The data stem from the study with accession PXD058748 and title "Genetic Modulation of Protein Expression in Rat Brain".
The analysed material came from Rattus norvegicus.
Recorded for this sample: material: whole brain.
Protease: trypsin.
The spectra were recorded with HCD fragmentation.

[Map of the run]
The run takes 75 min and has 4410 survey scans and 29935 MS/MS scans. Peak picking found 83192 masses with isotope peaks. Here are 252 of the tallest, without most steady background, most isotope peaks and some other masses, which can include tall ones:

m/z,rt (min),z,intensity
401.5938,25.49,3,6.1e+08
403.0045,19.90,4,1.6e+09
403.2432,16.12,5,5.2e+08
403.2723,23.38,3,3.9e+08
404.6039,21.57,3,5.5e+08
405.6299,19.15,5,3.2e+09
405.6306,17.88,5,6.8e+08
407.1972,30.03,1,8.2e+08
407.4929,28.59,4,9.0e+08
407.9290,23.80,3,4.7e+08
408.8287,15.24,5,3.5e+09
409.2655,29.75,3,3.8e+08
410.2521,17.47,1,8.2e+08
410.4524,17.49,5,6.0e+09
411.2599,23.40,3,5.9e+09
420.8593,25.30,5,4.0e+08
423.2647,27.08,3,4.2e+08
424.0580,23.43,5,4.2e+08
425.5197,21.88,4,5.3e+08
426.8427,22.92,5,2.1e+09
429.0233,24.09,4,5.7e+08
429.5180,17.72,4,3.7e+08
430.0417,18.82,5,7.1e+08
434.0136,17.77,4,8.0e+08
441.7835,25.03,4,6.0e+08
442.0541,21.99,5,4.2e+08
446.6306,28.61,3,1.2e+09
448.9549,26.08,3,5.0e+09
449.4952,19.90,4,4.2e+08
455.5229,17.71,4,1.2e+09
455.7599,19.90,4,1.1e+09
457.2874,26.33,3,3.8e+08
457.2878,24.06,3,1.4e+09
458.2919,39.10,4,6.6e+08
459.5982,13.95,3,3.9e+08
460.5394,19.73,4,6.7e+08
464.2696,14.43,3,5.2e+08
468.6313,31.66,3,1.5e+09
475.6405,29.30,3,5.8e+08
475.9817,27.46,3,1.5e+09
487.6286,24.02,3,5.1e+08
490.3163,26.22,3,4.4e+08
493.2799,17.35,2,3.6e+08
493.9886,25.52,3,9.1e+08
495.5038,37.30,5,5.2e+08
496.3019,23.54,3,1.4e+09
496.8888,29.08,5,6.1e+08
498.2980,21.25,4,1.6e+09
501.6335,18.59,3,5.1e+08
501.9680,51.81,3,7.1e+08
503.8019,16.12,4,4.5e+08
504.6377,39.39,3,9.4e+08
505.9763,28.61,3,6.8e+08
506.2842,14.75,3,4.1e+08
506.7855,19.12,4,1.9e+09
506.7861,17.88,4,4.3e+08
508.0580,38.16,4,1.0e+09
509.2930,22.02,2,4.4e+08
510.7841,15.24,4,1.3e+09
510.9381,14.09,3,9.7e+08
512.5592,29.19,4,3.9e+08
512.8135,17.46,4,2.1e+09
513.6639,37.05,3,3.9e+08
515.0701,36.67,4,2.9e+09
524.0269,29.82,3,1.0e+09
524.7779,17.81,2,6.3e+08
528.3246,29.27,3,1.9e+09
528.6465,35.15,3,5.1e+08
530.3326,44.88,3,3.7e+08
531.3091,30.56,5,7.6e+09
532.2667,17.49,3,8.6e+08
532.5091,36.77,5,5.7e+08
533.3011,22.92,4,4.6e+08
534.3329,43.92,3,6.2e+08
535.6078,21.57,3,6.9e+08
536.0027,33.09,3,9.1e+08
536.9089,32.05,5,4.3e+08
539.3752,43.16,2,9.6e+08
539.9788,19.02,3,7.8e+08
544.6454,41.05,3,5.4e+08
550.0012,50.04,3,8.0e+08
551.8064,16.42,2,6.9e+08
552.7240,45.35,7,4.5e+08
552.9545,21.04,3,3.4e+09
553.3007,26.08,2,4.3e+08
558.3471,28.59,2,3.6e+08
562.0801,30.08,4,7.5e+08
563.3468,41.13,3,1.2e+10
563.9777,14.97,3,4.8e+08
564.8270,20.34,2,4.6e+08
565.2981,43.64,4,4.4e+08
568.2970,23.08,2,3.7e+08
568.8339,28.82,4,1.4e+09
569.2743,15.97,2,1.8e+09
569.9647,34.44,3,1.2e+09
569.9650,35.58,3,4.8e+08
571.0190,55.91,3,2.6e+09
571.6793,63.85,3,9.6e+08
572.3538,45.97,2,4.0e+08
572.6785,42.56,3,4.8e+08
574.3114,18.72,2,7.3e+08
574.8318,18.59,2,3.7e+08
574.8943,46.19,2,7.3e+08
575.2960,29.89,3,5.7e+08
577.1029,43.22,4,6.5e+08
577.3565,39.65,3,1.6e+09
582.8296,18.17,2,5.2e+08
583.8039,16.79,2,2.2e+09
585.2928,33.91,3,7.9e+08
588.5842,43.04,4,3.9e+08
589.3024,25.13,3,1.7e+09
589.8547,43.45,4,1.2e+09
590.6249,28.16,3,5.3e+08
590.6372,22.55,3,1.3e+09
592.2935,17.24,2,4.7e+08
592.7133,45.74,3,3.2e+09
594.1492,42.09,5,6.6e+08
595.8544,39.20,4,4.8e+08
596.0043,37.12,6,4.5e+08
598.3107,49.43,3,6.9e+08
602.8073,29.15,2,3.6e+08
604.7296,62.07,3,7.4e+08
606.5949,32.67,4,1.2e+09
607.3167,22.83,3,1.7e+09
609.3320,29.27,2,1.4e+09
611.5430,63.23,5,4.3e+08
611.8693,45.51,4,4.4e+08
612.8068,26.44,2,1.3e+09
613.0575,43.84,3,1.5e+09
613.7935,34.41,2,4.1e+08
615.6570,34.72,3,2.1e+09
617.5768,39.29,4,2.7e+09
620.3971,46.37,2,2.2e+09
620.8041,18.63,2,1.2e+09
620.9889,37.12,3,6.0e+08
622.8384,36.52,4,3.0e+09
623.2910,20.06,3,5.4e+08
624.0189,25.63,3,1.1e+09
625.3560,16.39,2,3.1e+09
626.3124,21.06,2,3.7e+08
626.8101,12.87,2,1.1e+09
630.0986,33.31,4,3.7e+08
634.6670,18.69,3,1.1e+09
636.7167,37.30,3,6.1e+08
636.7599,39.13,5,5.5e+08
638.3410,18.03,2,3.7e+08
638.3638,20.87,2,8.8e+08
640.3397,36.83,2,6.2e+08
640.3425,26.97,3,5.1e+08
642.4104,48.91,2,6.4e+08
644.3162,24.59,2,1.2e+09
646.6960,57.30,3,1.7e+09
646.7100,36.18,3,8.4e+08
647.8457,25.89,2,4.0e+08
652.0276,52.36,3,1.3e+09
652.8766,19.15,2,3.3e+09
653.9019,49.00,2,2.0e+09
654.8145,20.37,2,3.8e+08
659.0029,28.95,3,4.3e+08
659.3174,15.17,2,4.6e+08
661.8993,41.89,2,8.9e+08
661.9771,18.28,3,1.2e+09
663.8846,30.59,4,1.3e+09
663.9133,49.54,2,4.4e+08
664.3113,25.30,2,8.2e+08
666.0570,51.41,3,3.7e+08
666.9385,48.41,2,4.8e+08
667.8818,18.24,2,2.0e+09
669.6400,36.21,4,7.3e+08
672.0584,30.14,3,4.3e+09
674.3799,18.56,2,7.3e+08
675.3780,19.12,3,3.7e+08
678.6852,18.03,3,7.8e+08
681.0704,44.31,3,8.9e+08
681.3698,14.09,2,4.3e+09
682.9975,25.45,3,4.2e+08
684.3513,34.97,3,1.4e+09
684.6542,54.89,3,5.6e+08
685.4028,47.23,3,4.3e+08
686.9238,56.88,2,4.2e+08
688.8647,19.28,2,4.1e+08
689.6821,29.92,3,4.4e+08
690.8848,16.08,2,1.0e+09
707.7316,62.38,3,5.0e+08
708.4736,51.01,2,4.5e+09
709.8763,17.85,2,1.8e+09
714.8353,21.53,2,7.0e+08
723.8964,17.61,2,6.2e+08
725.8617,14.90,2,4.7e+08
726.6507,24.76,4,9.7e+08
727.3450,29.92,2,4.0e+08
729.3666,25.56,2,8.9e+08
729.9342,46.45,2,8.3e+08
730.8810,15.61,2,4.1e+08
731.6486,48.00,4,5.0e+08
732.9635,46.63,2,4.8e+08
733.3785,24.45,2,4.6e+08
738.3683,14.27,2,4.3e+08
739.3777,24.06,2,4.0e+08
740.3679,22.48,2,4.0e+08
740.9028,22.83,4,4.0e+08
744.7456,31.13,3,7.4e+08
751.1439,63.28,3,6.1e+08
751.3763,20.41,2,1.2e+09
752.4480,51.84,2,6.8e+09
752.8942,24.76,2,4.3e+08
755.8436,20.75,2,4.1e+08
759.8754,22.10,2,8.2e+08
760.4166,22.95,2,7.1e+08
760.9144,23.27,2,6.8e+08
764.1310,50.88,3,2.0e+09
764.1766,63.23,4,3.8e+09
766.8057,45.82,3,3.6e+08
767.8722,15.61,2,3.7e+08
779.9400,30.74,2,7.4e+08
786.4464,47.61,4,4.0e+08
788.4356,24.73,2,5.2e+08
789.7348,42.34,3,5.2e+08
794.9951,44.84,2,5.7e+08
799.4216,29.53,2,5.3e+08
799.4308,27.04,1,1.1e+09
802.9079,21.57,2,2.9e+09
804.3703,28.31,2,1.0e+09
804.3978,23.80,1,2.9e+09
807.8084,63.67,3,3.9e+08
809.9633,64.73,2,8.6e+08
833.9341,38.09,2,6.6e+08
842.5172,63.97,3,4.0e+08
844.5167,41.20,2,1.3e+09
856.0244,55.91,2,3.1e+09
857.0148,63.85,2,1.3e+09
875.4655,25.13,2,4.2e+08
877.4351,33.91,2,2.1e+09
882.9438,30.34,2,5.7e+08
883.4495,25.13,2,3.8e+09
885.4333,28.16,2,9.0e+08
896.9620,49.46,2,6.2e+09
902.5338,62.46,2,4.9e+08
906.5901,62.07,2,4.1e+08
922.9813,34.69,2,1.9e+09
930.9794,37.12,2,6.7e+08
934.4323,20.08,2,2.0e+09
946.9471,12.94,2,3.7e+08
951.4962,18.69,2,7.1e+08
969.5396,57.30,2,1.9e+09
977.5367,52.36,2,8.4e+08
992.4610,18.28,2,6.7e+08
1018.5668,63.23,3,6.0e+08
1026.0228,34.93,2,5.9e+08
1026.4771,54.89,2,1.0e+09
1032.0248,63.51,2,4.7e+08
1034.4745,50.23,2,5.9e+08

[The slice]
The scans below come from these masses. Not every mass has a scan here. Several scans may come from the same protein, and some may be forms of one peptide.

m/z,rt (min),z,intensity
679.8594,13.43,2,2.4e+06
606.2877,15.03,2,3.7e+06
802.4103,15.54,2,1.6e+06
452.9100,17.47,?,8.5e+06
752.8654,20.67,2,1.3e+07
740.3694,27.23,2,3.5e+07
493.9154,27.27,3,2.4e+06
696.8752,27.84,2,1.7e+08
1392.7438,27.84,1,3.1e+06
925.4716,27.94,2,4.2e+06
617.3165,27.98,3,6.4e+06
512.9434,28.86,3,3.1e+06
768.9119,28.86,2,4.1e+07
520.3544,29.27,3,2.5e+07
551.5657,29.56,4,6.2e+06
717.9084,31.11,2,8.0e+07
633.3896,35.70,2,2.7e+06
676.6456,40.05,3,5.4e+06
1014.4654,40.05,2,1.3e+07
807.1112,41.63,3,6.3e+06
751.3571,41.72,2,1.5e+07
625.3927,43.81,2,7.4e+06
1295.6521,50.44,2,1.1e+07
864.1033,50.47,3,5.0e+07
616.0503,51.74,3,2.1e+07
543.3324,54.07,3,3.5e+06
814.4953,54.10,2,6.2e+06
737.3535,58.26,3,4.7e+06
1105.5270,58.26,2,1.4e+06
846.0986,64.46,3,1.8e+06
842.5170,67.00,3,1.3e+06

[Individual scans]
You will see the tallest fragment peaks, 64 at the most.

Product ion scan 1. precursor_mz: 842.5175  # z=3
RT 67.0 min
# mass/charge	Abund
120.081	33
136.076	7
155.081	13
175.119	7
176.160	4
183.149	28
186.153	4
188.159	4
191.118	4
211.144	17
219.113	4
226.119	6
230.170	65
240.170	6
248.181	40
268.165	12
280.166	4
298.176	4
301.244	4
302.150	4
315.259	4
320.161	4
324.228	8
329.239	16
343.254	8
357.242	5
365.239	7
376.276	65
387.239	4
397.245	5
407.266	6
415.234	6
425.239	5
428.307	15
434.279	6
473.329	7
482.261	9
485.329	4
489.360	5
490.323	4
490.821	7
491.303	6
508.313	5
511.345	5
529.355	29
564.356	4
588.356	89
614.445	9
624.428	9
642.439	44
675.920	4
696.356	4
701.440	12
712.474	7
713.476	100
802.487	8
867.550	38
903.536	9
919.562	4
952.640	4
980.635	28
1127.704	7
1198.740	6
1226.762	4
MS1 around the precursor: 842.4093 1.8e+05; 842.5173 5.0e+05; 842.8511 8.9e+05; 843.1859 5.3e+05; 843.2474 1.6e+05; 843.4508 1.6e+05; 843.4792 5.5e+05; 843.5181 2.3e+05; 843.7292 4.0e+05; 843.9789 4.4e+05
Best match: [TMT6plex]-VVTIAPGLFATPLLTTLPDK[TMT6plex]
Confidence in the match: high, 99%
Identified fragments: y1 +K[TMT6plex] at 376.276, y2 +D at 491.303, y3 +P at 588.356, y4 +L at 701.440, y5 +T at 802.487, y6 +T at 903.536, y9 +PLL at 1226.762, b1 +[TMT6plex]-V at 329.239, b2 +V at 428.307, b3 +T at 529.355, b4 +I at 642.439, b5 +A at 713.476, b7 +PG at 867.550, b8 +L at 980.635, b9 +F at 1127.704, b10 +A at 1198.740, b3-H2O at 511.345, b4-H2O at 624.428, a1 at 301.244, a4 at 614.445, a8 at 952.640, int. PG at 155.081, int. PL-CO at 183.149, int. FA-CO at 191.118, int. PL at 211.144, int. FA at 219.113, int. APG at 226.119, int. PGL at 268.165, int. FAT-H2O at 302.150, int. FAT at 320.161, int. PLL at 324.228, int. PGLF at 415.234, immonium F at 120.081, intact tag at 230.170

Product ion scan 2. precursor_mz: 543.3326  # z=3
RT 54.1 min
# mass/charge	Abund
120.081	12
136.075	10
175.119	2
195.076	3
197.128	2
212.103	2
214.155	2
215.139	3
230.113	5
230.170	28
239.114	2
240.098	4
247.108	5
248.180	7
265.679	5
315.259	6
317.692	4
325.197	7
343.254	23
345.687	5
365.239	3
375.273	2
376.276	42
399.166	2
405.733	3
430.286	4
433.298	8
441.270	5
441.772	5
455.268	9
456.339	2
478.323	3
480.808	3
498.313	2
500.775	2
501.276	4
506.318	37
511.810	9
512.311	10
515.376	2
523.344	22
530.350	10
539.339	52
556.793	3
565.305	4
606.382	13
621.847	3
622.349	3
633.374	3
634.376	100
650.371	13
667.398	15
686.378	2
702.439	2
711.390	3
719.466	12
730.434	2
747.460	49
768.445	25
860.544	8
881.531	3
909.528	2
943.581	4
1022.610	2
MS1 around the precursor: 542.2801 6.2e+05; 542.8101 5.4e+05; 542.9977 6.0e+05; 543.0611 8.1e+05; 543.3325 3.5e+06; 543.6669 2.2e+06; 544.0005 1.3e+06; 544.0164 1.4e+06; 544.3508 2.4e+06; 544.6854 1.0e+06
Best match: [TMT6plex]-LYQLLTQYK[TMT6plex]
Confidence in the match: high, 99%
Identified fragments: y1 +K[TMT6plex] at 376.276, y2 +Y at 539.339, y3 +Q at 667.398, y4 +T at 768.445, y5 +L at 881.531, y5++ at 441.270, b1 +[TMT6plex]-L at 343.254, b2 +Y at 506.318, b3 +Q at 634.376, b4 +L at 747.460, b5 +L at 860.544, y3-NH3 at 650.371, b4-NH3 at 730.434, b6-H2O at 943.581, a1 at 315.259, a2 at 478.323, a3 at 606.382, a4 at 719.466, int. LT-H2O at 197.128, int. TQ-H2O at 212.103, int. LT at 215.139, int. TQ at 230.113, immonium Y at 136.075, intact tag at 230.170, y5++ M+1 at 441.772

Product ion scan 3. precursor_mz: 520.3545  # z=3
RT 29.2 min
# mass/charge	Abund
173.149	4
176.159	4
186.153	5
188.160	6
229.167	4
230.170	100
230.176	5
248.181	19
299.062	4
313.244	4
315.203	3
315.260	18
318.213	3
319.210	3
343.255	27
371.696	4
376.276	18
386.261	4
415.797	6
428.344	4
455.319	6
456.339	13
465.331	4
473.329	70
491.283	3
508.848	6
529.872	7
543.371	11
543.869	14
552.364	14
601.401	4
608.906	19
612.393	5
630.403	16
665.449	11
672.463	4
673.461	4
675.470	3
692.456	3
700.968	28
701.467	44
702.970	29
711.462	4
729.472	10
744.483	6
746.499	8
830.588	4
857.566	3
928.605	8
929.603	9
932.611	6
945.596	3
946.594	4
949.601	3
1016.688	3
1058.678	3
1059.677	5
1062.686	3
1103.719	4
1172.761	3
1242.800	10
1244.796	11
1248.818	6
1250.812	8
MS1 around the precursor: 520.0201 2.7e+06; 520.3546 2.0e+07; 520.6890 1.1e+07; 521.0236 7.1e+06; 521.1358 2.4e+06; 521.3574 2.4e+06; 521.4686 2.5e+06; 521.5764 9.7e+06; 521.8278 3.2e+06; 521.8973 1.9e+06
Best match: [TMT6plex]-LLSSVK[TMT6plex]PK[TMT6plex]
Confidence in the match: high, 99%
Identified fragments: y1 +K[TMT6plex] at 376.276, y2 +P at 473.329, y3 +K[TMT6plex] at 830.588, y3++ at 415.797, y4++ +V at 465.331, y5 +S at 1016.688, y5++ at 508.848, y6 +S at 1103.719, y6++ at 552.364, y7++ +L at 608.906, b1 +[TMT6plex]-L at 343.255, b2 +L at 456.339, b3 +S at 543.371, b4 +S at 630.403, b5 +V at 729.472, b6++ +K[TMT6plex] at 543.869, y2-H2O at 455.319, b4-H2O at 612.393, b5-H2O at 711.462, a1 at 315.260, a2 at 428.344, intact tag at 230.170

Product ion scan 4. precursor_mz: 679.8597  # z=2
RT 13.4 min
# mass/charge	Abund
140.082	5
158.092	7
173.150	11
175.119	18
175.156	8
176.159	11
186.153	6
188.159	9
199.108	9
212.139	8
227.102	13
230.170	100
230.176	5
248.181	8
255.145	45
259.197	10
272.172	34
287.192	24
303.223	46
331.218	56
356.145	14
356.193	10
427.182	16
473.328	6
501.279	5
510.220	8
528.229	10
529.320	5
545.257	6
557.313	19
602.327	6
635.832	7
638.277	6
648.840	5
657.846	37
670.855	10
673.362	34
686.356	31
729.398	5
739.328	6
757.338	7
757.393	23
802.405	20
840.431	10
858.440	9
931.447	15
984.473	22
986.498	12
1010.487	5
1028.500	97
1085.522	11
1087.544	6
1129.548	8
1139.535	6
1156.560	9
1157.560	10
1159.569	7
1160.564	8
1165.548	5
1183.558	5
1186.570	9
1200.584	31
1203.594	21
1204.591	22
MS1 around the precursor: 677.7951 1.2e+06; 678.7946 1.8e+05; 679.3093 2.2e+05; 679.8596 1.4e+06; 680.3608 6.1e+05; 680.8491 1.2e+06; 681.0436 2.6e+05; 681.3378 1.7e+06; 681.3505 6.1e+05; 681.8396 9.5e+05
Best match: [TMT6plex]-TPEEATQTPR
Confidence in the match: high, 99%
Identified fragments: y1 +R at 175.119, y2 +P at 272.172, y4 +QT at 501.279, y5 +T at 602.327, y6 +A at 673.362, y7 +E at 802.405, y8 +E at 931.447, y9 +P at 1028.500, b1 +[TMT6plex]-T at 331.218, b3 +PE at 557.313, b4 +E at 686.356, b5 +A at 757.393, b6 +T at 858.440, b7 +Q at 986.498, b8 +T at 1087.544, y1-NH3 at 158.092, y2-NH3 at 255.145, y3-NH3 at 356.193, y9-H2O at 1010.487, b6-H2O at 840.431, a1 at 303.223, a3 at 529.320, a5 at 729.398, precursor-H2O++ at 670.855, int. TP at 199.108, int. PE at 227.102, int. PEE at 356.145, int. PEEA at 427.182, int. PEEAT at 528.229, intact tag at 230.170

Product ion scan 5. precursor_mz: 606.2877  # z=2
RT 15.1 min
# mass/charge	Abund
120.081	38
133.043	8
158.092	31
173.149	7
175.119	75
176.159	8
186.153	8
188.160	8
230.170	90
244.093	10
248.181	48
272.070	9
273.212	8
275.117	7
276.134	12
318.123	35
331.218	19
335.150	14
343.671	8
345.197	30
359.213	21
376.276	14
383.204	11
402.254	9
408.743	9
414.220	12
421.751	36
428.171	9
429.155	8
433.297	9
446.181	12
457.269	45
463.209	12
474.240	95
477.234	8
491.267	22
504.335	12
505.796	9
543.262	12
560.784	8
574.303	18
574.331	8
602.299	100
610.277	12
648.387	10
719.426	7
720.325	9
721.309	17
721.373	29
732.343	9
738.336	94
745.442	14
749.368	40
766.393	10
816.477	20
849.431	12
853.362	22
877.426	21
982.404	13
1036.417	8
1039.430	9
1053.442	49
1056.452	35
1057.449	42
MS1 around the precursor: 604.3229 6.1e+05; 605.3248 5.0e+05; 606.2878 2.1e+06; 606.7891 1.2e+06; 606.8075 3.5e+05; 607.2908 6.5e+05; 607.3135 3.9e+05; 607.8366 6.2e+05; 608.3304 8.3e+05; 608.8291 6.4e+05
Best match: [TMT6plex]-EDQFQC[Carbamidomethyl]R
Confidence in the match: high, 99%
Identified fragments: y1 +R at 175.119, y2 +C[Carbamidomethyl] at 335.150, y3 +Q at 463.209, y4 +F at 610.277, y5 +Q at 738.336, y6 +D at 853.362, b1 +[TMT6plex]-E at 359.213, b2 +D at 474.240, b3 +Q at 602.299, b4 +F at 749.368, b5 +Q at 877.426, y1-NH3 at 158.092, y2-NH3 at 318.123, y3-NH3 at 446.181, y5-NH3 at 721.309, b4-NH3 at 732.343, a1 at 331.218, a3 at 574.303, a4 at 721.373, a5 at 849.431, int. DQ at 244.093, int. QF at 276.134, immonium F at 120.081, immonium C(cam) at 133.043, intact tag at 230.170

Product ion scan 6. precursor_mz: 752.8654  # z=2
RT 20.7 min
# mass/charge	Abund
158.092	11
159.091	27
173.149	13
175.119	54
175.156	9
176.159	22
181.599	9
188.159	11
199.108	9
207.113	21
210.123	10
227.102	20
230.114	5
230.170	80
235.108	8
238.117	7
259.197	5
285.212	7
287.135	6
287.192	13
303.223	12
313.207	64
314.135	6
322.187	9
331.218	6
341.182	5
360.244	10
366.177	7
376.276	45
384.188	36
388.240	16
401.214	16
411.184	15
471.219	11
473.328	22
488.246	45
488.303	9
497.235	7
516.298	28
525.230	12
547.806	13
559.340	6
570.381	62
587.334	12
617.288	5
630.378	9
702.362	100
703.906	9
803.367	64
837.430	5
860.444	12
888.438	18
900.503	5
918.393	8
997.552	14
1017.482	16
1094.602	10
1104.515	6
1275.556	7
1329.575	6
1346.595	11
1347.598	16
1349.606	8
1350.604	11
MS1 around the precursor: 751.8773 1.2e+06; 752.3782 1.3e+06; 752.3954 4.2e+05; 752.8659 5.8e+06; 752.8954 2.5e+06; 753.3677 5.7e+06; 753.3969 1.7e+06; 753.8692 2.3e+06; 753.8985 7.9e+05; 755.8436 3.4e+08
Best match: [TMT6plex]-GTQADWESPER
Confidence in the match: high, 99%
Identified fragments: y1 +R at 175.119, y3 +PE at 401.214, y4 +S at 488.246, y5 +E at 617.288, y6 +W at 803.367, y7 +D at 918.393, b1 +[TMT6plex]-G at 287.192, b2 +T at 388.240, b3 +Q at 516.298, b4 +A at 587.334, b5 +D at 702.362, b6 +W at 888.438, b7 +E at 1017.482, b8 +S at 1104.515, y1-NH3 at 158.092, y2-NH3 at 287.135, y3-NH3 at 384.188, y4-NH3 at 471.219, a1 at 259.197, a2 at 360.244, a3 at 488.303, a4 at 559.340, a6 at 860.444, int. PE-CO at 199.108, int. PE at 227.102, int. TQ at 230.114, int. ESP at 314.135, immonium W at 159.091, intact tag at 230.170

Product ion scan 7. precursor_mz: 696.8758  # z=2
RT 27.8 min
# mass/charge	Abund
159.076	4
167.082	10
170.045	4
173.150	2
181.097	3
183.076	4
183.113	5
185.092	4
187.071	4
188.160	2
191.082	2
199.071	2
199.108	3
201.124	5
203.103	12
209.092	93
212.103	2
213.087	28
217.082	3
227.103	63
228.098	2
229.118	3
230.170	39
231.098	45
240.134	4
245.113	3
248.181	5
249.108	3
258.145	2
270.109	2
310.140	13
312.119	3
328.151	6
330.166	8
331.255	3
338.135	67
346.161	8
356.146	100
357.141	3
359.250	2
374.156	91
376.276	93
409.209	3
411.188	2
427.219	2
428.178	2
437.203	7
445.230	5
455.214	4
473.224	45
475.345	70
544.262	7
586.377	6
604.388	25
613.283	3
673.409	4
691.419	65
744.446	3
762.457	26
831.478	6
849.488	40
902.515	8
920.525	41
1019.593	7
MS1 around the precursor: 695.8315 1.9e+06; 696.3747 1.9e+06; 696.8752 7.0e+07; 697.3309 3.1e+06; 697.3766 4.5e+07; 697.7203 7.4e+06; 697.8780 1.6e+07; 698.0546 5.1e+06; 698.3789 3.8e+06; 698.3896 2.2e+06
Best match: [Acetyl]-TTEVASASEVK[TMT6plex]
Confidence in the match: high, 99%
Identified fragments: y1 +K[TMT6plex] at 376.276, y2 +V at 475.345, y3 +E at 604.388, y4 +S at 691.419, y5 +A at 762.457, y6 +S at 849.488, y7 +A at 920.525, y8 +V at 1019.593, b2 +[Acetyl]-TT at 245.113, b3 +E at 374.156, b4 +V at 473.224, b5 +A at 544.262, y1-NH3 at 359.250, y3-H2O at 586.377, y4-H2O at 673.409, y5-H2O at 744.446, y6-H2O at 831.478, y7-H2O at 902.515, b2-H2O at 227.103, b3-H2O at 356.146, b4-H2O at 455.214, b6-H2O at 613.283, a3 at 346.161, a4 at 445.230, int. AS at 159.076, int. SE-H2O at 199.071, int. EV-CO at 201.124, int. TE-CO at 203.103, int. TE-H2O at 213.087, int. SE at 217.082, int. EV at 229.118, int. TE at 231.098, int. VAS-H2O at 240.134, int. VAS at 258.145, int. TEV at 330.166, intact tag at 230.170

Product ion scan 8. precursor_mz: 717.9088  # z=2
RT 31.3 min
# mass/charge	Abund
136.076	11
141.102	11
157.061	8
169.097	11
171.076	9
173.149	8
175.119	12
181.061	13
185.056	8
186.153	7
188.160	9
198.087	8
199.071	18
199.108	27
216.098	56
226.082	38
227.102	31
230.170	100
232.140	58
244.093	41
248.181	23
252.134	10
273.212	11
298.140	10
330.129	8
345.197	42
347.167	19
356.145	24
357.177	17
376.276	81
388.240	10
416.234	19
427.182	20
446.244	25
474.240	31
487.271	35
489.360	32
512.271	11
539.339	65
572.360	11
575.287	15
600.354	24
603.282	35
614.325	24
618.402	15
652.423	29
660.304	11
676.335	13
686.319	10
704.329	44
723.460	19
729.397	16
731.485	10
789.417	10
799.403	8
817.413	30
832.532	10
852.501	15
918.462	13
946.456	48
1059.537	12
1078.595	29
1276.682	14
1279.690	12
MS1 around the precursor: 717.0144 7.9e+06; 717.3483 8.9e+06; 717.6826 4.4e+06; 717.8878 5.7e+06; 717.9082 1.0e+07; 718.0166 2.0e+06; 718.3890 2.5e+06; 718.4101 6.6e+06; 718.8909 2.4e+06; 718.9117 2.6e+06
Best match: [TMT6plex]-DEETLELK[TMT6plex]
Confidence in the match: high, 99%
Identified fragments: y1 +K[TMT6plex] at 376.276, y2 +L at 489.360, y3 +E at 618.402, y4 +L at 731.485, y5 +T at 832.532, b1 +[TMT6plex]-D at 345.197, b2 +E at 474.240, b3 +E at 603.282, b4 +T at 704.329, b5 +L at 817.413, b6 +E at 946.456, b7 +L at 1059.537, b4-H2O at 686.319, b5-H2O at 799.403, a2 at 446.244, a3 at 575.287, a4 at 676.335, a5 at 789.417, a6 at 918.462, intact tag at 230.170

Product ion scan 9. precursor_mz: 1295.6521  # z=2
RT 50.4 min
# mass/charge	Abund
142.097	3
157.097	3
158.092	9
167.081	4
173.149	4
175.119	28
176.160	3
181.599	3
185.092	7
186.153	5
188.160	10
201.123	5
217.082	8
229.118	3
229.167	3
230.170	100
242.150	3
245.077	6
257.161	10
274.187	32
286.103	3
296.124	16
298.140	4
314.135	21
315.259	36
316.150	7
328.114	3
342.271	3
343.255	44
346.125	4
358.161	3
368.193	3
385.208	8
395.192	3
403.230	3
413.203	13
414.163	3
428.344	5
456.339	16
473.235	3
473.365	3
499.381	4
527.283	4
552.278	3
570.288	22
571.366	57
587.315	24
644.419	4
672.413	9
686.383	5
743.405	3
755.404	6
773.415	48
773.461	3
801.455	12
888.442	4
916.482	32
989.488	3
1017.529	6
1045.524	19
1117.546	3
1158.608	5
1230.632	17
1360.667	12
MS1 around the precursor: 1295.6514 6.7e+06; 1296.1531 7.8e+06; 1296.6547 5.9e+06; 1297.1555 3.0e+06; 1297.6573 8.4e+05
Best match: [TMT6plex]-LLDTEDELSDIQTDSVPSEVR
Confidence in the match: high, 99%
Identified fragments: y1 +R at 175.119, y2 +V at 274.187, y3 +E at 403.230, y5 +PS at 587.315, y6 +V at 686.383, y7 +S at 773.415, y8 +D at 888.442, y9 +T at 989.488, y10 +Q at 1117.546, y11 +I at 1230.632, b1 +[TMT6plex]-L at 343.255, b2 +L at 456.339, b3 +D at 571.366, b4 +T at 672.413, b5 +E at 801.455, b6 +D at 916.482, b7 +E at 1045.524, b8 +L at 1158.608, b10 +SD at 1360.667, y1-NH3 at 158.092, y2-NH3 at 257.161, y4-NH3 at 473.235, y5-NH3 at 570.288, y7-H2O at 755.404, a1 at 315.259, a2 at 428.344, a4 at 644.419, a5 at 773.461, a7 at 1017.529, int. PS-CO at 157.097, int. PS-H2O at 167.081, int. PS at 185.092, int. LS at 201.123, int. DT at 217.082, int. LD at 229.118, int. IQ at 242.150, int. ED at 245.077, int. PSE-H2O at 296.124, int. LSD-H2O at 298.140, int. PSE at 314.135, int. LSD at 316.150, int. DTE-H2O at 328.114, int. DTE at 346.125, int. DEL at 358.161, int. VPSE at 413.203, intact tag at 230.170

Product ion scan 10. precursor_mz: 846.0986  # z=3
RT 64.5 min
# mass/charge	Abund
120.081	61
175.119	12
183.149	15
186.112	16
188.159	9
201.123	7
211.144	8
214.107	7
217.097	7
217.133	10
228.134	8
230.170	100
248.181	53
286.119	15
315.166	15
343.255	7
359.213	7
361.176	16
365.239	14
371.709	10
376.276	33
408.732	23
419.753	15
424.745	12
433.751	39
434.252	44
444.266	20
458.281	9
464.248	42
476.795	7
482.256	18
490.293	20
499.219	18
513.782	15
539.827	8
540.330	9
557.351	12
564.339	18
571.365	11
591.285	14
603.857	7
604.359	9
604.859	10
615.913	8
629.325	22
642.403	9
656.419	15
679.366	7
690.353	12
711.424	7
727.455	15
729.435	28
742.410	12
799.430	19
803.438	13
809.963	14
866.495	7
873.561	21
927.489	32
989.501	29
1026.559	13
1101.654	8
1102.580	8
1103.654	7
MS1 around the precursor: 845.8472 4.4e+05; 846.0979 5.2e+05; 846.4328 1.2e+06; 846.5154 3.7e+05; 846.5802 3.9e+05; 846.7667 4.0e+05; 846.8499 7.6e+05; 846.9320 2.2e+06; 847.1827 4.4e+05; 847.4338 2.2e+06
Best match: [TMT6plex]-HDFLGQVFC[Carbamidomethyl]TLGEIVGSQGSR
Confidence in the match: high, 99%
Identified fragments: y1 +R at 175.119, y6 at 591.285, y7 +V at 690.353, y8 +I at 803.438, y10 +GE at 989.501, y11 +L at 1102.580, b2 +[TMT6plex]-HD at 482.256, b3 +F at 629.325, b3++ at 315.166, b4 +L at 742.410, b4++ at 371.709, b5 +G at 799.430, b6 +Q at 927.489, b6++ at 464.248, b7 +V at 1026.559, b7++ at 513.782, immonium F at 120.081, intact tag at 230.170

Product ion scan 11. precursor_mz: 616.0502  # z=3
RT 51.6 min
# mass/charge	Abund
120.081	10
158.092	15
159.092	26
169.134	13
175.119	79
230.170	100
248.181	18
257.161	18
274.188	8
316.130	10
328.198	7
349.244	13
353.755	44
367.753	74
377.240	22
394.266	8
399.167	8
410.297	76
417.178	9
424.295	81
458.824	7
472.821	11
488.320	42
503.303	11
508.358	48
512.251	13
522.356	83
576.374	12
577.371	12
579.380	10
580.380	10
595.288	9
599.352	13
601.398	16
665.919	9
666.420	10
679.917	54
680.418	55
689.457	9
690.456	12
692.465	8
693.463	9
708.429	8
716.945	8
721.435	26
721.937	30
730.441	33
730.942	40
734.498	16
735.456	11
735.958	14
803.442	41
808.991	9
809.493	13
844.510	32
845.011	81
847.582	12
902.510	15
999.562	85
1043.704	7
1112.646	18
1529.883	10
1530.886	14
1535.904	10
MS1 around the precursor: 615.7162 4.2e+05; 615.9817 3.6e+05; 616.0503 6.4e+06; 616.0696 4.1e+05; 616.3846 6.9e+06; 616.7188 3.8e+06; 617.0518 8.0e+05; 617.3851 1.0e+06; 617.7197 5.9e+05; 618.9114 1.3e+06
Best match: [TMT6plex]-FK[TMT6plex]LPVWETIVR
Confidence in the match: high, 99%
Identified fragments: y1 +R at 175.119, y2 +V at 274.188, y4 +TI at 488.320, y6 +WE at 803.442, y7 +V at 902.510, y8 +P at 999.562, y9 +L at 1112.646, y10++ +K[TMT6plex] at 735.456, b1 +[TMT6plex]-F at 377.240, b2 +K[TMT6plex] at 734.498, b2++ at 367.753, b3 +L at 847.582, b3++ at 424.295, b4++ +P at 472.821, b5 +V at 1043.704, b5++ at 522.356, b7++ +WE at 679.917, b8++ +T at 730.441, y1-NH3 at 158.092, y2-NH3 at 257.161, y5-H2O at 599.352, b8-H2O++ at 721.435, a1 at 349.244, int. WE at 316.130, int. WET-H2O at 399.167, int. WET at 417.178, int. PVWE at 512.251, immonium F at 120.081, immonium W at 159.092, intact tag at 230.170, b7++ M+1 at 680.418, b8-H2O++ M+1 at 721.937, b8++ M+1 at 730.942, y10++ M+1 at 735.958

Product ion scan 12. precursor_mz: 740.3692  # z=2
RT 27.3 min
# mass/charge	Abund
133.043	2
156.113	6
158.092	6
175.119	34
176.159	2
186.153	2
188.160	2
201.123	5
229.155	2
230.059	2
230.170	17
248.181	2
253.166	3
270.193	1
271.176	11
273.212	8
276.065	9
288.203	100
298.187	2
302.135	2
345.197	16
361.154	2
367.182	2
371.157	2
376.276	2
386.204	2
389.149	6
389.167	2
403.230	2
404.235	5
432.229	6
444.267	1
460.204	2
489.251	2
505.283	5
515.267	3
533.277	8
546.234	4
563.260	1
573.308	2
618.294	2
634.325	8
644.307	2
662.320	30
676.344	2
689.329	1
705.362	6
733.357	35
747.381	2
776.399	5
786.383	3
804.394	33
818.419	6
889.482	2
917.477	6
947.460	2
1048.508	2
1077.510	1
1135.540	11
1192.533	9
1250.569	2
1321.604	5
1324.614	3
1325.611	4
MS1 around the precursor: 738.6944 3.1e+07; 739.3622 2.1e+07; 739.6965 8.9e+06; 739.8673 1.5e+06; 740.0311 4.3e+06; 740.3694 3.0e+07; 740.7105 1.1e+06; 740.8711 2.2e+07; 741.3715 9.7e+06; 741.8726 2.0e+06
Best match: [TMT6plex]-DSTEAAIC[Carbamidomethyl]DIR
Confidence in the match: high, 99%
Identified fragments: y1 +R at 175.119, y2 +I at 288.203, y3 +D at 403.230, y4 +C[Carbamidomethyl] at 563.260, y5 +I at 676.344, y6 +A at 747.381, y7 +A at 818.419, y8 +E at 947.460, y9 +T at 1048.508, y10 +S at 1135.540, b1 +[TMT6plex]-D at 345.197, b2 +S at 432.229, b3 +T at 533.277, b4 +E at 662.320, b5 +A at 733.357, b6 +A at 804.394, b7 +I at 917.477, b8 +C[Carbamidomethyl] at 1077.510, b9 +D at 1192.533, y1-NH3 at 158.092, y2-H2O at 270.193, y2-NH3 at 271.176, y3-NH3 at 386.204, y4-NH3 at 546.234, b3-H2O at 515.267, b4-H2O at 644.307, b6-H2O at 786.383, a2 at 404.235, a3 at 505.283, a4 at 634.325, a5 at 705.362, a6 at 776.399, a7 at 889.482, int. C[Carbamidomethyl]D at 276.065, int. TEA at 302.135, int. IC[Carbamidomethyl]D at 389.149, int. STEA at 389.167, immonium C(cam) at 133.043, intact tag at 230.170

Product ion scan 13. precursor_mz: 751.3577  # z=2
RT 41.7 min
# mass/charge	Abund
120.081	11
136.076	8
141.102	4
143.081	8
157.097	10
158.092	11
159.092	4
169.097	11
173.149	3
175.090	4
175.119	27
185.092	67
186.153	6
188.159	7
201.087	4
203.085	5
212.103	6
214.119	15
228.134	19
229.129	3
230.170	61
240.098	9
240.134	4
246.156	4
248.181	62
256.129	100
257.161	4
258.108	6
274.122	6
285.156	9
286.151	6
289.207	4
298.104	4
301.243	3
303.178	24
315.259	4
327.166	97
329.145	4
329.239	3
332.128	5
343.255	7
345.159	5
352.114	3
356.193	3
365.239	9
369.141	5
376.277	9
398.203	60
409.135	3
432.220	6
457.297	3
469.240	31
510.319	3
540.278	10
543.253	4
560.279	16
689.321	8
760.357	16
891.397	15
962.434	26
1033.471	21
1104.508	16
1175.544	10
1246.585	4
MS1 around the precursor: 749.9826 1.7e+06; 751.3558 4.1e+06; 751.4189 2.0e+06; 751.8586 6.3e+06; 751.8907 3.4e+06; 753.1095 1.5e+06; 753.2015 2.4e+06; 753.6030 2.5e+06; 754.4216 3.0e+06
Best match: [Acetyl]-AAAAAAAAMAEQEGAR
Confidence in the match: high, 99%
Identified fragments: y1 +R at 175.119, y2 +A at 246.156, y3 +G at 303.178, y4 +E at 432.220, y5 +Q at 560.279, y6 +E at 689.321, y7 +A at 760.357, y8 +M at 891.397, y9 +A at 962.434, y10 +A at 1033.471, y11 +A at 1104.508, y12 +A at 1175.544, y13 +A at 1246.585, b2 +[Acetyl]-AA at 185.092, b3 +A at 256.129, b4 +A at 327.166, b5 +A at 398.203, b6 +A at 469.240, b7 +A at 540.278, y1-NH3 at 158.092, y2-NH3 at 229.129, y3-NH3 at 286.151, y5-NH3 at 543.253, a2 at 157.097, a3 at 228.134, int. AA at 143.081, int. AM-CO at 175.090, int. AE at 201.087, int. AM at 203.085, int. AAA at 214.119, int. EQ-H2O at 240.098, int. EQ at 258.108, int. AAM at 274.122, int. AAAA at 285.156, int. AEQ at 329.145, int. MAE at 332.128, int. AAAM at 345.159

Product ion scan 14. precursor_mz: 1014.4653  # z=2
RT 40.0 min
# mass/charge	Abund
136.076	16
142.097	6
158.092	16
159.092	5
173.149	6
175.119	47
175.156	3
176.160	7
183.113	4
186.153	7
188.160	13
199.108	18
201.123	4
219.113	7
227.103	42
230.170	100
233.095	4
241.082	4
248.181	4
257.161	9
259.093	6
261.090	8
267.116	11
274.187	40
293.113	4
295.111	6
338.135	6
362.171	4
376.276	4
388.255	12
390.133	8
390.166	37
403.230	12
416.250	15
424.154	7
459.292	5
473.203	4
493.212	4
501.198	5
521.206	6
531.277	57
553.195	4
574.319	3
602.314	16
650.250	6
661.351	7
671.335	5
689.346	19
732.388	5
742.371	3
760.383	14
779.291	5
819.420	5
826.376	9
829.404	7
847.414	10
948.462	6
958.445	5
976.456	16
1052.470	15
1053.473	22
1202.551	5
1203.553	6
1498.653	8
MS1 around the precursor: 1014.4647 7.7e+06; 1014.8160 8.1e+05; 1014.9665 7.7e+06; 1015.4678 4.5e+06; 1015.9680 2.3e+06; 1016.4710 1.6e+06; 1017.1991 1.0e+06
Best match: [TMT6plex]-WDASASEPEYMEEVR
Confidence in the match: high, 99%
Identified fragments: y1 +R at 175.119, y2 +V at 274.187, y3 +E at 403.230, y6 +YME at 826.376, y8 +PE at 1052.470, b1 +[TMT6plex]-W at 416.250, b2 +D at 531.277, b3 +A at 602.314, b4 +S at 689.346, b5 +A at 760.383, b6 +S at 847.414, b7 +E at 976.456, b9 +PE at 1202.551, y1-NH3 at 158.092, y2-NH3 at 257.161, b4-H2O at 671.335, b5-H2O at 742.371, b6-H2O at 829.404, b7-H2O at 958.445, a1 at 388.255, a3 at 574.319, a4 at 661.351, a5 at 732.388, a6 at 819.420, a7 at 948.462, int. EP-CO at 199.108, int. EP at 227.103, int. ME-CO at 233.095, int. EE-H2O at 241.082, int. EE at 259.093, int. ME at 261.090, int. YM-CO at 267.116, int. EY at 293.113, int. YM at 295.111, int. MEE at 390.133, int. PEY at 390.166, int. EYM at 424.154, int. PEYM at 521.206, int. EYME at 553.195, int. PEYME at 650.250, int. PEYMEE at 779.291, immonium Y at 136.076, immonium W at 159.092, intact tag at 230.170, b9 M+1 at 1203.553

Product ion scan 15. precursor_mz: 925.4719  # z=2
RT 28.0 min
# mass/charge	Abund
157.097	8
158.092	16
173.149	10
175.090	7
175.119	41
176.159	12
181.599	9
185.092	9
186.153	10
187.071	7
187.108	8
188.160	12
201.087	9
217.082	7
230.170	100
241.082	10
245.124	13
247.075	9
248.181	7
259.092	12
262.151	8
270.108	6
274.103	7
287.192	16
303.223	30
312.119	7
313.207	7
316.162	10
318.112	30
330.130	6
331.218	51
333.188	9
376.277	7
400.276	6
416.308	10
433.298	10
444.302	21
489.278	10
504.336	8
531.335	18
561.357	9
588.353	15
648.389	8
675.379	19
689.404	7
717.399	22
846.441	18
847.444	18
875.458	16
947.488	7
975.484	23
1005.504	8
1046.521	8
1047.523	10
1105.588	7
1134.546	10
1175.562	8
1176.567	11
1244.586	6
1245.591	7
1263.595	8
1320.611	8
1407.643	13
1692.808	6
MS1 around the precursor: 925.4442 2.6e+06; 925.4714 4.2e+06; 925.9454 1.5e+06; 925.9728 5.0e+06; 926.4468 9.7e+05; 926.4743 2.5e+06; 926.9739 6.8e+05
Best match: [TMT6plex]-TLSGEEEAESVGVASR
Confidence in the match: high, 99%
Identified fragments: y1 +R at 175.119, y2 +S at 262.151, y3 +A at 333.188, y5 +GV at 489.278, y7 +SV at 675.379, y9 +AE at 875.458, b1 +[TMT6plex]-T at 331.218, b2 +L at 444.302, b3 +S at 531.335, b4 +G at 588.353, b5 +E at 717.399, b6 +E at 846.441, b7 +E at 975.484, b8 +A at 1046.521, b9 +E at 1175.562, y1-NH3 at 158.092, y2-NH3 at 245.124, y3-NH3 at 316.162, b10-H2O at 1244.586, a1 at 303.223, a2 at 416.308, a5 at 689.404, a7 at 947.488, int. VG at 157.097, int. GE at 187.071, int. SV at 187.108, int. EA at 201.087, int. ES at 217.082, int. EE-H2O at 241.082, int. EE at 259.092, int. SGE at 274.103, int. EEA-H2O at 312.119, int. EEA at 330.130, intact tag at 230.170, b6 M+1 at 847.444, b9 M+1 at 1176.567, b10-H2O M+1 at 1245.591

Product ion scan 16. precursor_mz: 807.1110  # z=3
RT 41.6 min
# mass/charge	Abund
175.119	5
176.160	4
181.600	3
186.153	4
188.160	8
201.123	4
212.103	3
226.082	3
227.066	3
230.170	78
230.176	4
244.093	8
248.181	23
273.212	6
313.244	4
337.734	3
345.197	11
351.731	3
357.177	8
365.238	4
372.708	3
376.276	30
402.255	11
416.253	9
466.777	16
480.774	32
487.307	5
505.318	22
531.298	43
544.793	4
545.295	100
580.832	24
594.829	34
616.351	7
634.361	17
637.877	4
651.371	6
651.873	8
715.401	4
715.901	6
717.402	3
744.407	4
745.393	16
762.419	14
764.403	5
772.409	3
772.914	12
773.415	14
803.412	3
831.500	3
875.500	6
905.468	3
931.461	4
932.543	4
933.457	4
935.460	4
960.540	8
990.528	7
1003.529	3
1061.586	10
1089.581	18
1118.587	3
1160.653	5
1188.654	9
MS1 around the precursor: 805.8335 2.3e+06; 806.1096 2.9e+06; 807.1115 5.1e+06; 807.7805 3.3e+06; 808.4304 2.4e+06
Best match: [TMT6plex]-DK[TMT6plex]EEEVIQDIQEEK[TMT6plex]
Confidence in the match: high, 99%
Identified fragments: y1 +K[TMT6plex] at 376.276, y2 +E at 505.318, y3 +E at 634.361, y4 +Q at 762.419, y5 +I at 875.500, y6 +D at 990.528, y7 +Q at 1118.587, b1 +[TMT6plex]-D at 345.197, b2++ +K[TMT6plex] at 351.731, b3 +E at 831.500, b3++ at 416.253, b4 +E at 960.540, b4++ at 480.774, b5 +E at 1089.581, b5++ at 545.295, b6 +V at 1188.654, b6++ at 594.829, b7++ +I at 651.371, b8++ +Q at 715.401, b9++ +D at 772.914, y2-H2O at 487.307, y3-H2O at 616.351, y4-H2O at 744.407, y4-NH3 at 745.393, y4-H2O++ at 372.708, b9-NH3++ at 764.403, a4 at 932.543, a5 at 1061.586, a6 at 1160.653, int. QD at 244.093, int. IQD at 357.177, intact tag at 230.170, b7++ M+1 at 651.873, b8++ M+1 at 715.901, b9++ M+1 at 773.415

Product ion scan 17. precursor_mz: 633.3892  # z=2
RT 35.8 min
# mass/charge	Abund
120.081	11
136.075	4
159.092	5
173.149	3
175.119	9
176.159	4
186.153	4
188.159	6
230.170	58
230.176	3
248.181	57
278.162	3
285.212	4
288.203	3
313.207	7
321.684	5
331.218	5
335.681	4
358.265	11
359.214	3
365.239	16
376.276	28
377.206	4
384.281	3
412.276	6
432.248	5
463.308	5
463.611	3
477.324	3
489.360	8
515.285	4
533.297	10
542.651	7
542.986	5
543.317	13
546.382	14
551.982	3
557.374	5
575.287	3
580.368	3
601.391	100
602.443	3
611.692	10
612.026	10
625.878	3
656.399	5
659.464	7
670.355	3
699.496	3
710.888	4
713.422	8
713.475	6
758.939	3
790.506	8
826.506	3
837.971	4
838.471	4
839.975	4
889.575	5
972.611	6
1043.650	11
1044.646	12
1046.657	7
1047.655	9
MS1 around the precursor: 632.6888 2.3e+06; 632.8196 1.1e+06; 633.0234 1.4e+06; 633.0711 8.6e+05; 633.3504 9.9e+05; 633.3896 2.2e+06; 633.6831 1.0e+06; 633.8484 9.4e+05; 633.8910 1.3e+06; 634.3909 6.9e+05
Best match: [TMT6plex]-M[Oxidation]VMLGLK[TMT6plex]
Confidence in the match: fairly high, 90%
Identified fragments: y1 +K[TMT6plex] at 376.276, y2 +L at 489.360, y3 +G at 546.382, y4 +L at 659.464, y5 +M at 790.506, y6 +V at 889.575, b1 +[TMT6plex]-M[Oxidation] at 377.206, y1-H2O at 358.265, b2-CH4SO at 412.276, b3-CH4SO at 543.317, b4-CH4SO at 656.399, b5-CH4SO at 713.422, b6-CH4SO at 826.506, precursor-CH4SO++ at 601.391, intact tag at 230.170

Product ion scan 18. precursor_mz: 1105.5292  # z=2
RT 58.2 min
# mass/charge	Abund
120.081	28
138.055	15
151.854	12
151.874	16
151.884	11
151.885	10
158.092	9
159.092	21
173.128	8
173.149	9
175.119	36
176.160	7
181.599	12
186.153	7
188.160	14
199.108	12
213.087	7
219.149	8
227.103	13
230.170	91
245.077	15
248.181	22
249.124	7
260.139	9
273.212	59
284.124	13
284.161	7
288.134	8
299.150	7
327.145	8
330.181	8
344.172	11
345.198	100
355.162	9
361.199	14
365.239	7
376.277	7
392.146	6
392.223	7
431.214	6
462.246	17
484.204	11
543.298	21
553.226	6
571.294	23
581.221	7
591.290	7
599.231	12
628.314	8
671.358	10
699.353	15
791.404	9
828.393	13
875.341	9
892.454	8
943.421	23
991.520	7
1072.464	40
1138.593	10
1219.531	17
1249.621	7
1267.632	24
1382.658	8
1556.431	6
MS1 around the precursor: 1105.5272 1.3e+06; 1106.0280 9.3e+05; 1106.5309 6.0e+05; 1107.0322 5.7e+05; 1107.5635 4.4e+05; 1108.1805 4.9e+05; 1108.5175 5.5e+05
Best match: [TMT6plex]-DPEGAEDEFVTSIETWR
Confidence in the match: high, 99%
Identified fragments: y1 +R at 175.119, y2 +W at 361.199, y3 +T at 462.246, y4 +E at 591.290, y6 +SI at 791.404, y7 +T at 892.454, y8 +V at 991.520, y9 +F at 1138.593, y10 +E at 1267.632, y11 +D at 1382.658, b1 +[TMT6plex]-D at 345.198, b3 +PE at 571.294, b4 +G at 628.314, b5 +A at 699.353, b6 +E at 828.393, b7 +D at 943.421, b8 +E at 1072.464, b9 +F at 1219.531, y1-NH3 at 158.092, y2-NH3 at 344.172, y10-H2O at 1249.621, a3 at 543.298, a5 at 671.358, int. PE-CO at 199.108, int. PE at 227.103, int. ED at 245.077, int. TW-CO at 260.139, int. PEG at 284.124, int. TW at 288.134, int. PEGA at 355.162, int. DEF at 392.146, int. TSIE at 431.214, int. PEGAE at 484.204, int. PEGAED at 599.231, immonium F at 120.081, immonium W at 159.092, intact tag at 230.170

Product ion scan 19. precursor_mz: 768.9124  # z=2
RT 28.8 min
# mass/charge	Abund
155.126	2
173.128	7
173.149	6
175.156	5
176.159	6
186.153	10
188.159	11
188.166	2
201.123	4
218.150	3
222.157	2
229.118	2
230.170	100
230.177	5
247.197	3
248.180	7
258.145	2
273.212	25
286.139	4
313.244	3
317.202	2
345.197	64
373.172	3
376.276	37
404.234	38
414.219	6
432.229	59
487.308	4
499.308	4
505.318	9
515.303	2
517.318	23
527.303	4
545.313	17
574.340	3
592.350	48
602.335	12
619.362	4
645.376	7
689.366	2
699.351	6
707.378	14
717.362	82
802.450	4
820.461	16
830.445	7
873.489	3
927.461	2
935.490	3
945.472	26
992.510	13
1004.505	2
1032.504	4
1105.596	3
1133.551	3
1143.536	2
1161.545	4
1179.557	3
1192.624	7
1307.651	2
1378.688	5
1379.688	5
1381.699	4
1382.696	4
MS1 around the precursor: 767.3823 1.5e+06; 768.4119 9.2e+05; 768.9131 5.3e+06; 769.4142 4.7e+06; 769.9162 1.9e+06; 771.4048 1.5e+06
Best match: [TMT6plex]-DSIGDIDSEK[TMT6plex]
Confidence in the match: high, 99%
Identified fragments: y1 +K[TMT6plex] at 376.276, y2 +E at 505.318, y3 +S at 592.350, y4 +D at 707.378, y5 +I at 820.461, y6 +D at 935.490, y7 +G at 992.510, y8 +I at 1105.596, y9 +S at 1192.624, b1 +[TMT6plex]-D at 345.197, b2 +S at 432.229, b3 +I at 545.313, b4 +G at 602.335, b5 +D at 717.362, b6 +I at 830.445, b7 +D at 945.472, b8 +S at 1032.504, b9 +E at 1161.545, y2-H2O at 487.308, y3-H2O at 574.340, y4-H2O at 689.366, y5-H2O at 802.450, b2-H2O at 414.219, b3-H2O at 527.303, b5-H2O at 699.351, b7-H2O at 927.461, b9-H2O at 1143.536, a1 at 317.202, a2 at 404.234, a3 at 517.318, a8 at 1004.505, a9 at 1133.551, int. SI-CO at 173.128, int. SI at 201.123, int. DI at 229.118, int. SIG at 258.145, int. IGD at 286.139, int. SIGD at 373.172, intact tag at 230.170

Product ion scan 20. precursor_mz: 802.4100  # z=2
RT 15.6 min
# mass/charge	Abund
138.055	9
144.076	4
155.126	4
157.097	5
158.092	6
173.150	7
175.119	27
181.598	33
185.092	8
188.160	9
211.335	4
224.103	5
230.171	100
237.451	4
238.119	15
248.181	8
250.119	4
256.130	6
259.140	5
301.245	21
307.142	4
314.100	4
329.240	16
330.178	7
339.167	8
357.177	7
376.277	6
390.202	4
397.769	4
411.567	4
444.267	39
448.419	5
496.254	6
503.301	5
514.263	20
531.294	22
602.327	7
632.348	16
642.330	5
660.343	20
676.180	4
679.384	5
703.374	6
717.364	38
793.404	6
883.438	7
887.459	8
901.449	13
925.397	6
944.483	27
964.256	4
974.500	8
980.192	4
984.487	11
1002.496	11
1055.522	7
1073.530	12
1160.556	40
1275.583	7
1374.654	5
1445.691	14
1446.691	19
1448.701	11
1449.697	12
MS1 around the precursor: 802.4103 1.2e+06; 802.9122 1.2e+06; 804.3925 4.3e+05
Best match: [TMT6plex]-VDSEGPSTAPSATR
Confidence in the match: high, 99%
Identified fragments: y1 +R at 175.119, y6 at 602.327, y7 +T at 703.374, y9 +PS at 887.459, y10 +G at 944.483, y12 +SE at 1160.556, y13 +D at 1275.583, b1 +[TMT6plex]-V at 329.240, b2 +D at 444.267, b3 +S at 531.294, b4 +E at 660.343, b5 +G at 717.364, b7 +PS at 901.449, b8 +T at 1002.496, b9 +A at 1073.530, y1-NH3 at 158.092, y2-NH3 at 259.140, y3-NH3 at 330.178, y5-NH3 at 514.263, b4-H2O at 642.330, b7-H2O at 883.438, b8-H2O at 984.487, b9-H2O at 1055.522, a1 at 301.245, a3 at 503.301, a4 at 632.348, a8 at 974.500, precursor-H2O++ at 793.404, int. PS-CO at 157.097, int. PS at 185.092, int. APS-H2O at 238.119, int. APS at 256.130, int. PSTA at 357.177, intact tag at 230.171

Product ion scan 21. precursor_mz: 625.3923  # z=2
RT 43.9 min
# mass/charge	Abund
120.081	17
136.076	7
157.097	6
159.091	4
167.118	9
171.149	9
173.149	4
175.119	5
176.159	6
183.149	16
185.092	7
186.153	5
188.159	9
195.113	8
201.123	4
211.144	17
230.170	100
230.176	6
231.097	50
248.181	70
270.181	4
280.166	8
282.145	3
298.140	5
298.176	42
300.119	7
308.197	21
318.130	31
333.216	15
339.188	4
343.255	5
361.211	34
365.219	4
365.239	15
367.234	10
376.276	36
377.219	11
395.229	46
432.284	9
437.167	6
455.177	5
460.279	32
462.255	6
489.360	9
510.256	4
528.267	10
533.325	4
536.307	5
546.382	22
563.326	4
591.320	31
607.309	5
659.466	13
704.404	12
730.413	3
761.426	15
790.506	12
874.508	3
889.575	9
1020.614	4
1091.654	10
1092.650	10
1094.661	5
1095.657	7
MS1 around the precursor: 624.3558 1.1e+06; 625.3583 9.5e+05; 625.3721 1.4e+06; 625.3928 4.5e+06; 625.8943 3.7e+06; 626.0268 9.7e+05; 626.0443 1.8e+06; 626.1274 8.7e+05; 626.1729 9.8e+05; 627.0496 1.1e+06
Against scan 17, this peptide measures about 15.99 Da lighter. The peaks in common include that scan's y1, y2, y3, y4, y5 and y6. Moved by the same mass: scan 17's b1 to 361.211.
Best match: [TMT6plex]-MVMLGLK[TMT6plex]
Confidence in the match: high, 99%
Identified fragments: y1 +K[TMT6plex] at 376.276, y2 +L at 489.360, y3 +G at 546.382, y4 +L at 659.466, y5 +M at 790.506, y6 +V at 889.575, b1 +[TMT6plex]-M at 361.211, b2 +V at 460.279, b3 +M at 591.320, b4 +L at 704.404, b5 +G at 761.426, b6 +L at 874.508, a1 at 333.216, a2 at 432.284, a3 at 563.326, intact tag at 230.170

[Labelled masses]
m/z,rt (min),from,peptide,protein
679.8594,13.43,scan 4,[TMT6plex]-TPEEATQTPR,Epb41l2
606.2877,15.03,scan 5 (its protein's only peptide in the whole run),[TMT6plex]-EDQFQC[Carbamidomethyl]R,Lrp1b (rests on one peptide)
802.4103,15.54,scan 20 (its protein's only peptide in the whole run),[TMT6plex]-VDSEGPSTAPSATR,Mmtag2 (rests on one peptide)
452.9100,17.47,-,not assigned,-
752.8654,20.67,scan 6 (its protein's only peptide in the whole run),[TMT6plex]-GTQADWESPER,Cacna1e (rests on one peptide)
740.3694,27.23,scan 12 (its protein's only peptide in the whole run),[TMT6plex]-DSTEAAIC[Carbamidomethyl]DIR,Mvb12b (rests on one peptide)
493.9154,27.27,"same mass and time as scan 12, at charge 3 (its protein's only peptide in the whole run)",[TMT6plex]-DSTEAAIC[Carbamidomethyl]DIR,Mvb12b (rests on one peptide)
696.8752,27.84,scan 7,[Acetyl]-TTEVASASEVK[TMT6plex],Epb41l2
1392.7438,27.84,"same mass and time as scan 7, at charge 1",[Acetyl]-TTEVASASEVK[TMT6plex],Epb41l2
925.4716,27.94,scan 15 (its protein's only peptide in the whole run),[TMT6plex]-TLSGEEEAESVGVASR,Borcs6 (rests on one peptide)
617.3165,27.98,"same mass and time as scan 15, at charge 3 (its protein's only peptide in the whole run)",[TMT6plex]-TLSGEEEAESVGVASR,Borcs6 (rests on one peptide)
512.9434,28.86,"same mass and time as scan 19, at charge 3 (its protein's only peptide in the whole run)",[TMT6plex]-DSIGDIDSEK[TMT6plex],Ddhd2 (rests on one peptide)
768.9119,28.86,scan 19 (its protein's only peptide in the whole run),[TMT6plex]-DSIGDIDSEK[TMT6plex],Ddhd2 (rests on one peptide)
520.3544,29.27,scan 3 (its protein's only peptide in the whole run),[TMT6plex]-LLSSVK[TMT6plex]PK[TMT6plex],Synrg (rests on one peptide)
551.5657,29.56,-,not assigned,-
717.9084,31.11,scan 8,[TMT6plex]-DEETLELK[TMT6plex],Kif3b
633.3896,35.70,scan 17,[TMT6plex]-M[Oxidation]VMLGLK[TMT6plex],Vars1
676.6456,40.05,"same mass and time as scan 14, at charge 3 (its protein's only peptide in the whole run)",[TMT6plex]-WDASASEPEYMEEVR,Mfn2 (rests on one peptide)
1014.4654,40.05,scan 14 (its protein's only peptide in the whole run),[TMT6plex]-WDASASEPEYMEEVR,Mfn2 (rests on one peptide)
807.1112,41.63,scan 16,[TMT6plex]-DK[TMT6plex]EEEVIQDIQEEK[TMT6plex],Epb41l2
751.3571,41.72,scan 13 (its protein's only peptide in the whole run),[Acetyl]-AAAAAAAAMAEQEGAR,Get4 (rests on one peptide)
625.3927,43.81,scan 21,[TMT6plex]-MVMLGLK[TMT6plex],Vars1
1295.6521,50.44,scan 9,[TMT6plex]-LLDTEDELSDIQTDSVPSEVR,Pde1a
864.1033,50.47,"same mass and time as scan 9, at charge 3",[TMT6plex]-LLDTEDELSDIQTDSVPSEVR,Pde1a
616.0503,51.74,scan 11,[TMT6plex]-FK[TMT6plex]LPVWETIVR,Aip
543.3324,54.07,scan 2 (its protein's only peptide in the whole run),[TMT6plex]-LYQLLTQYK[TMT6plex],Rmdn1 (rests on one peptide)
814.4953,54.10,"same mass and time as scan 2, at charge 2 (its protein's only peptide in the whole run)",[TMT6plex]-LYQLLTQYK[TMT6plex],Rmdn1 (rests on one peptide)
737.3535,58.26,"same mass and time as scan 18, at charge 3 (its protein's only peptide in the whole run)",[TMT6plex]-DPEGAEDEFVTSIETWR,Abhd4 (rests on one peptide)
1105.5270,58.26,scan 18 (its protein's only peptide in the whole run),[TMT6plex]-DPEGAEDEFVTSIETWR,Abhd4 (rests on one peptide)
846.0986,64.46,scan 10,[TMT6plex]-HDFLGQVFC[Carbamidomethyl]TLGEIVGSQGSR,Cpne8
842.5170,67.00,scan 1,[TMT6plex]-VVTIAPGLFATPLLTTLPDK[TMT6plex],Hsd17b10

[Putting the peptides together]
- Scans 4, 7 and 16: 3 peptides of Erythrocyte membrane protein band 4.1-like 2 (Epb41l2, A0ABK0LQ45). These scans cover residues 2-12, 166-179 and 676-685 of its 1024 residues.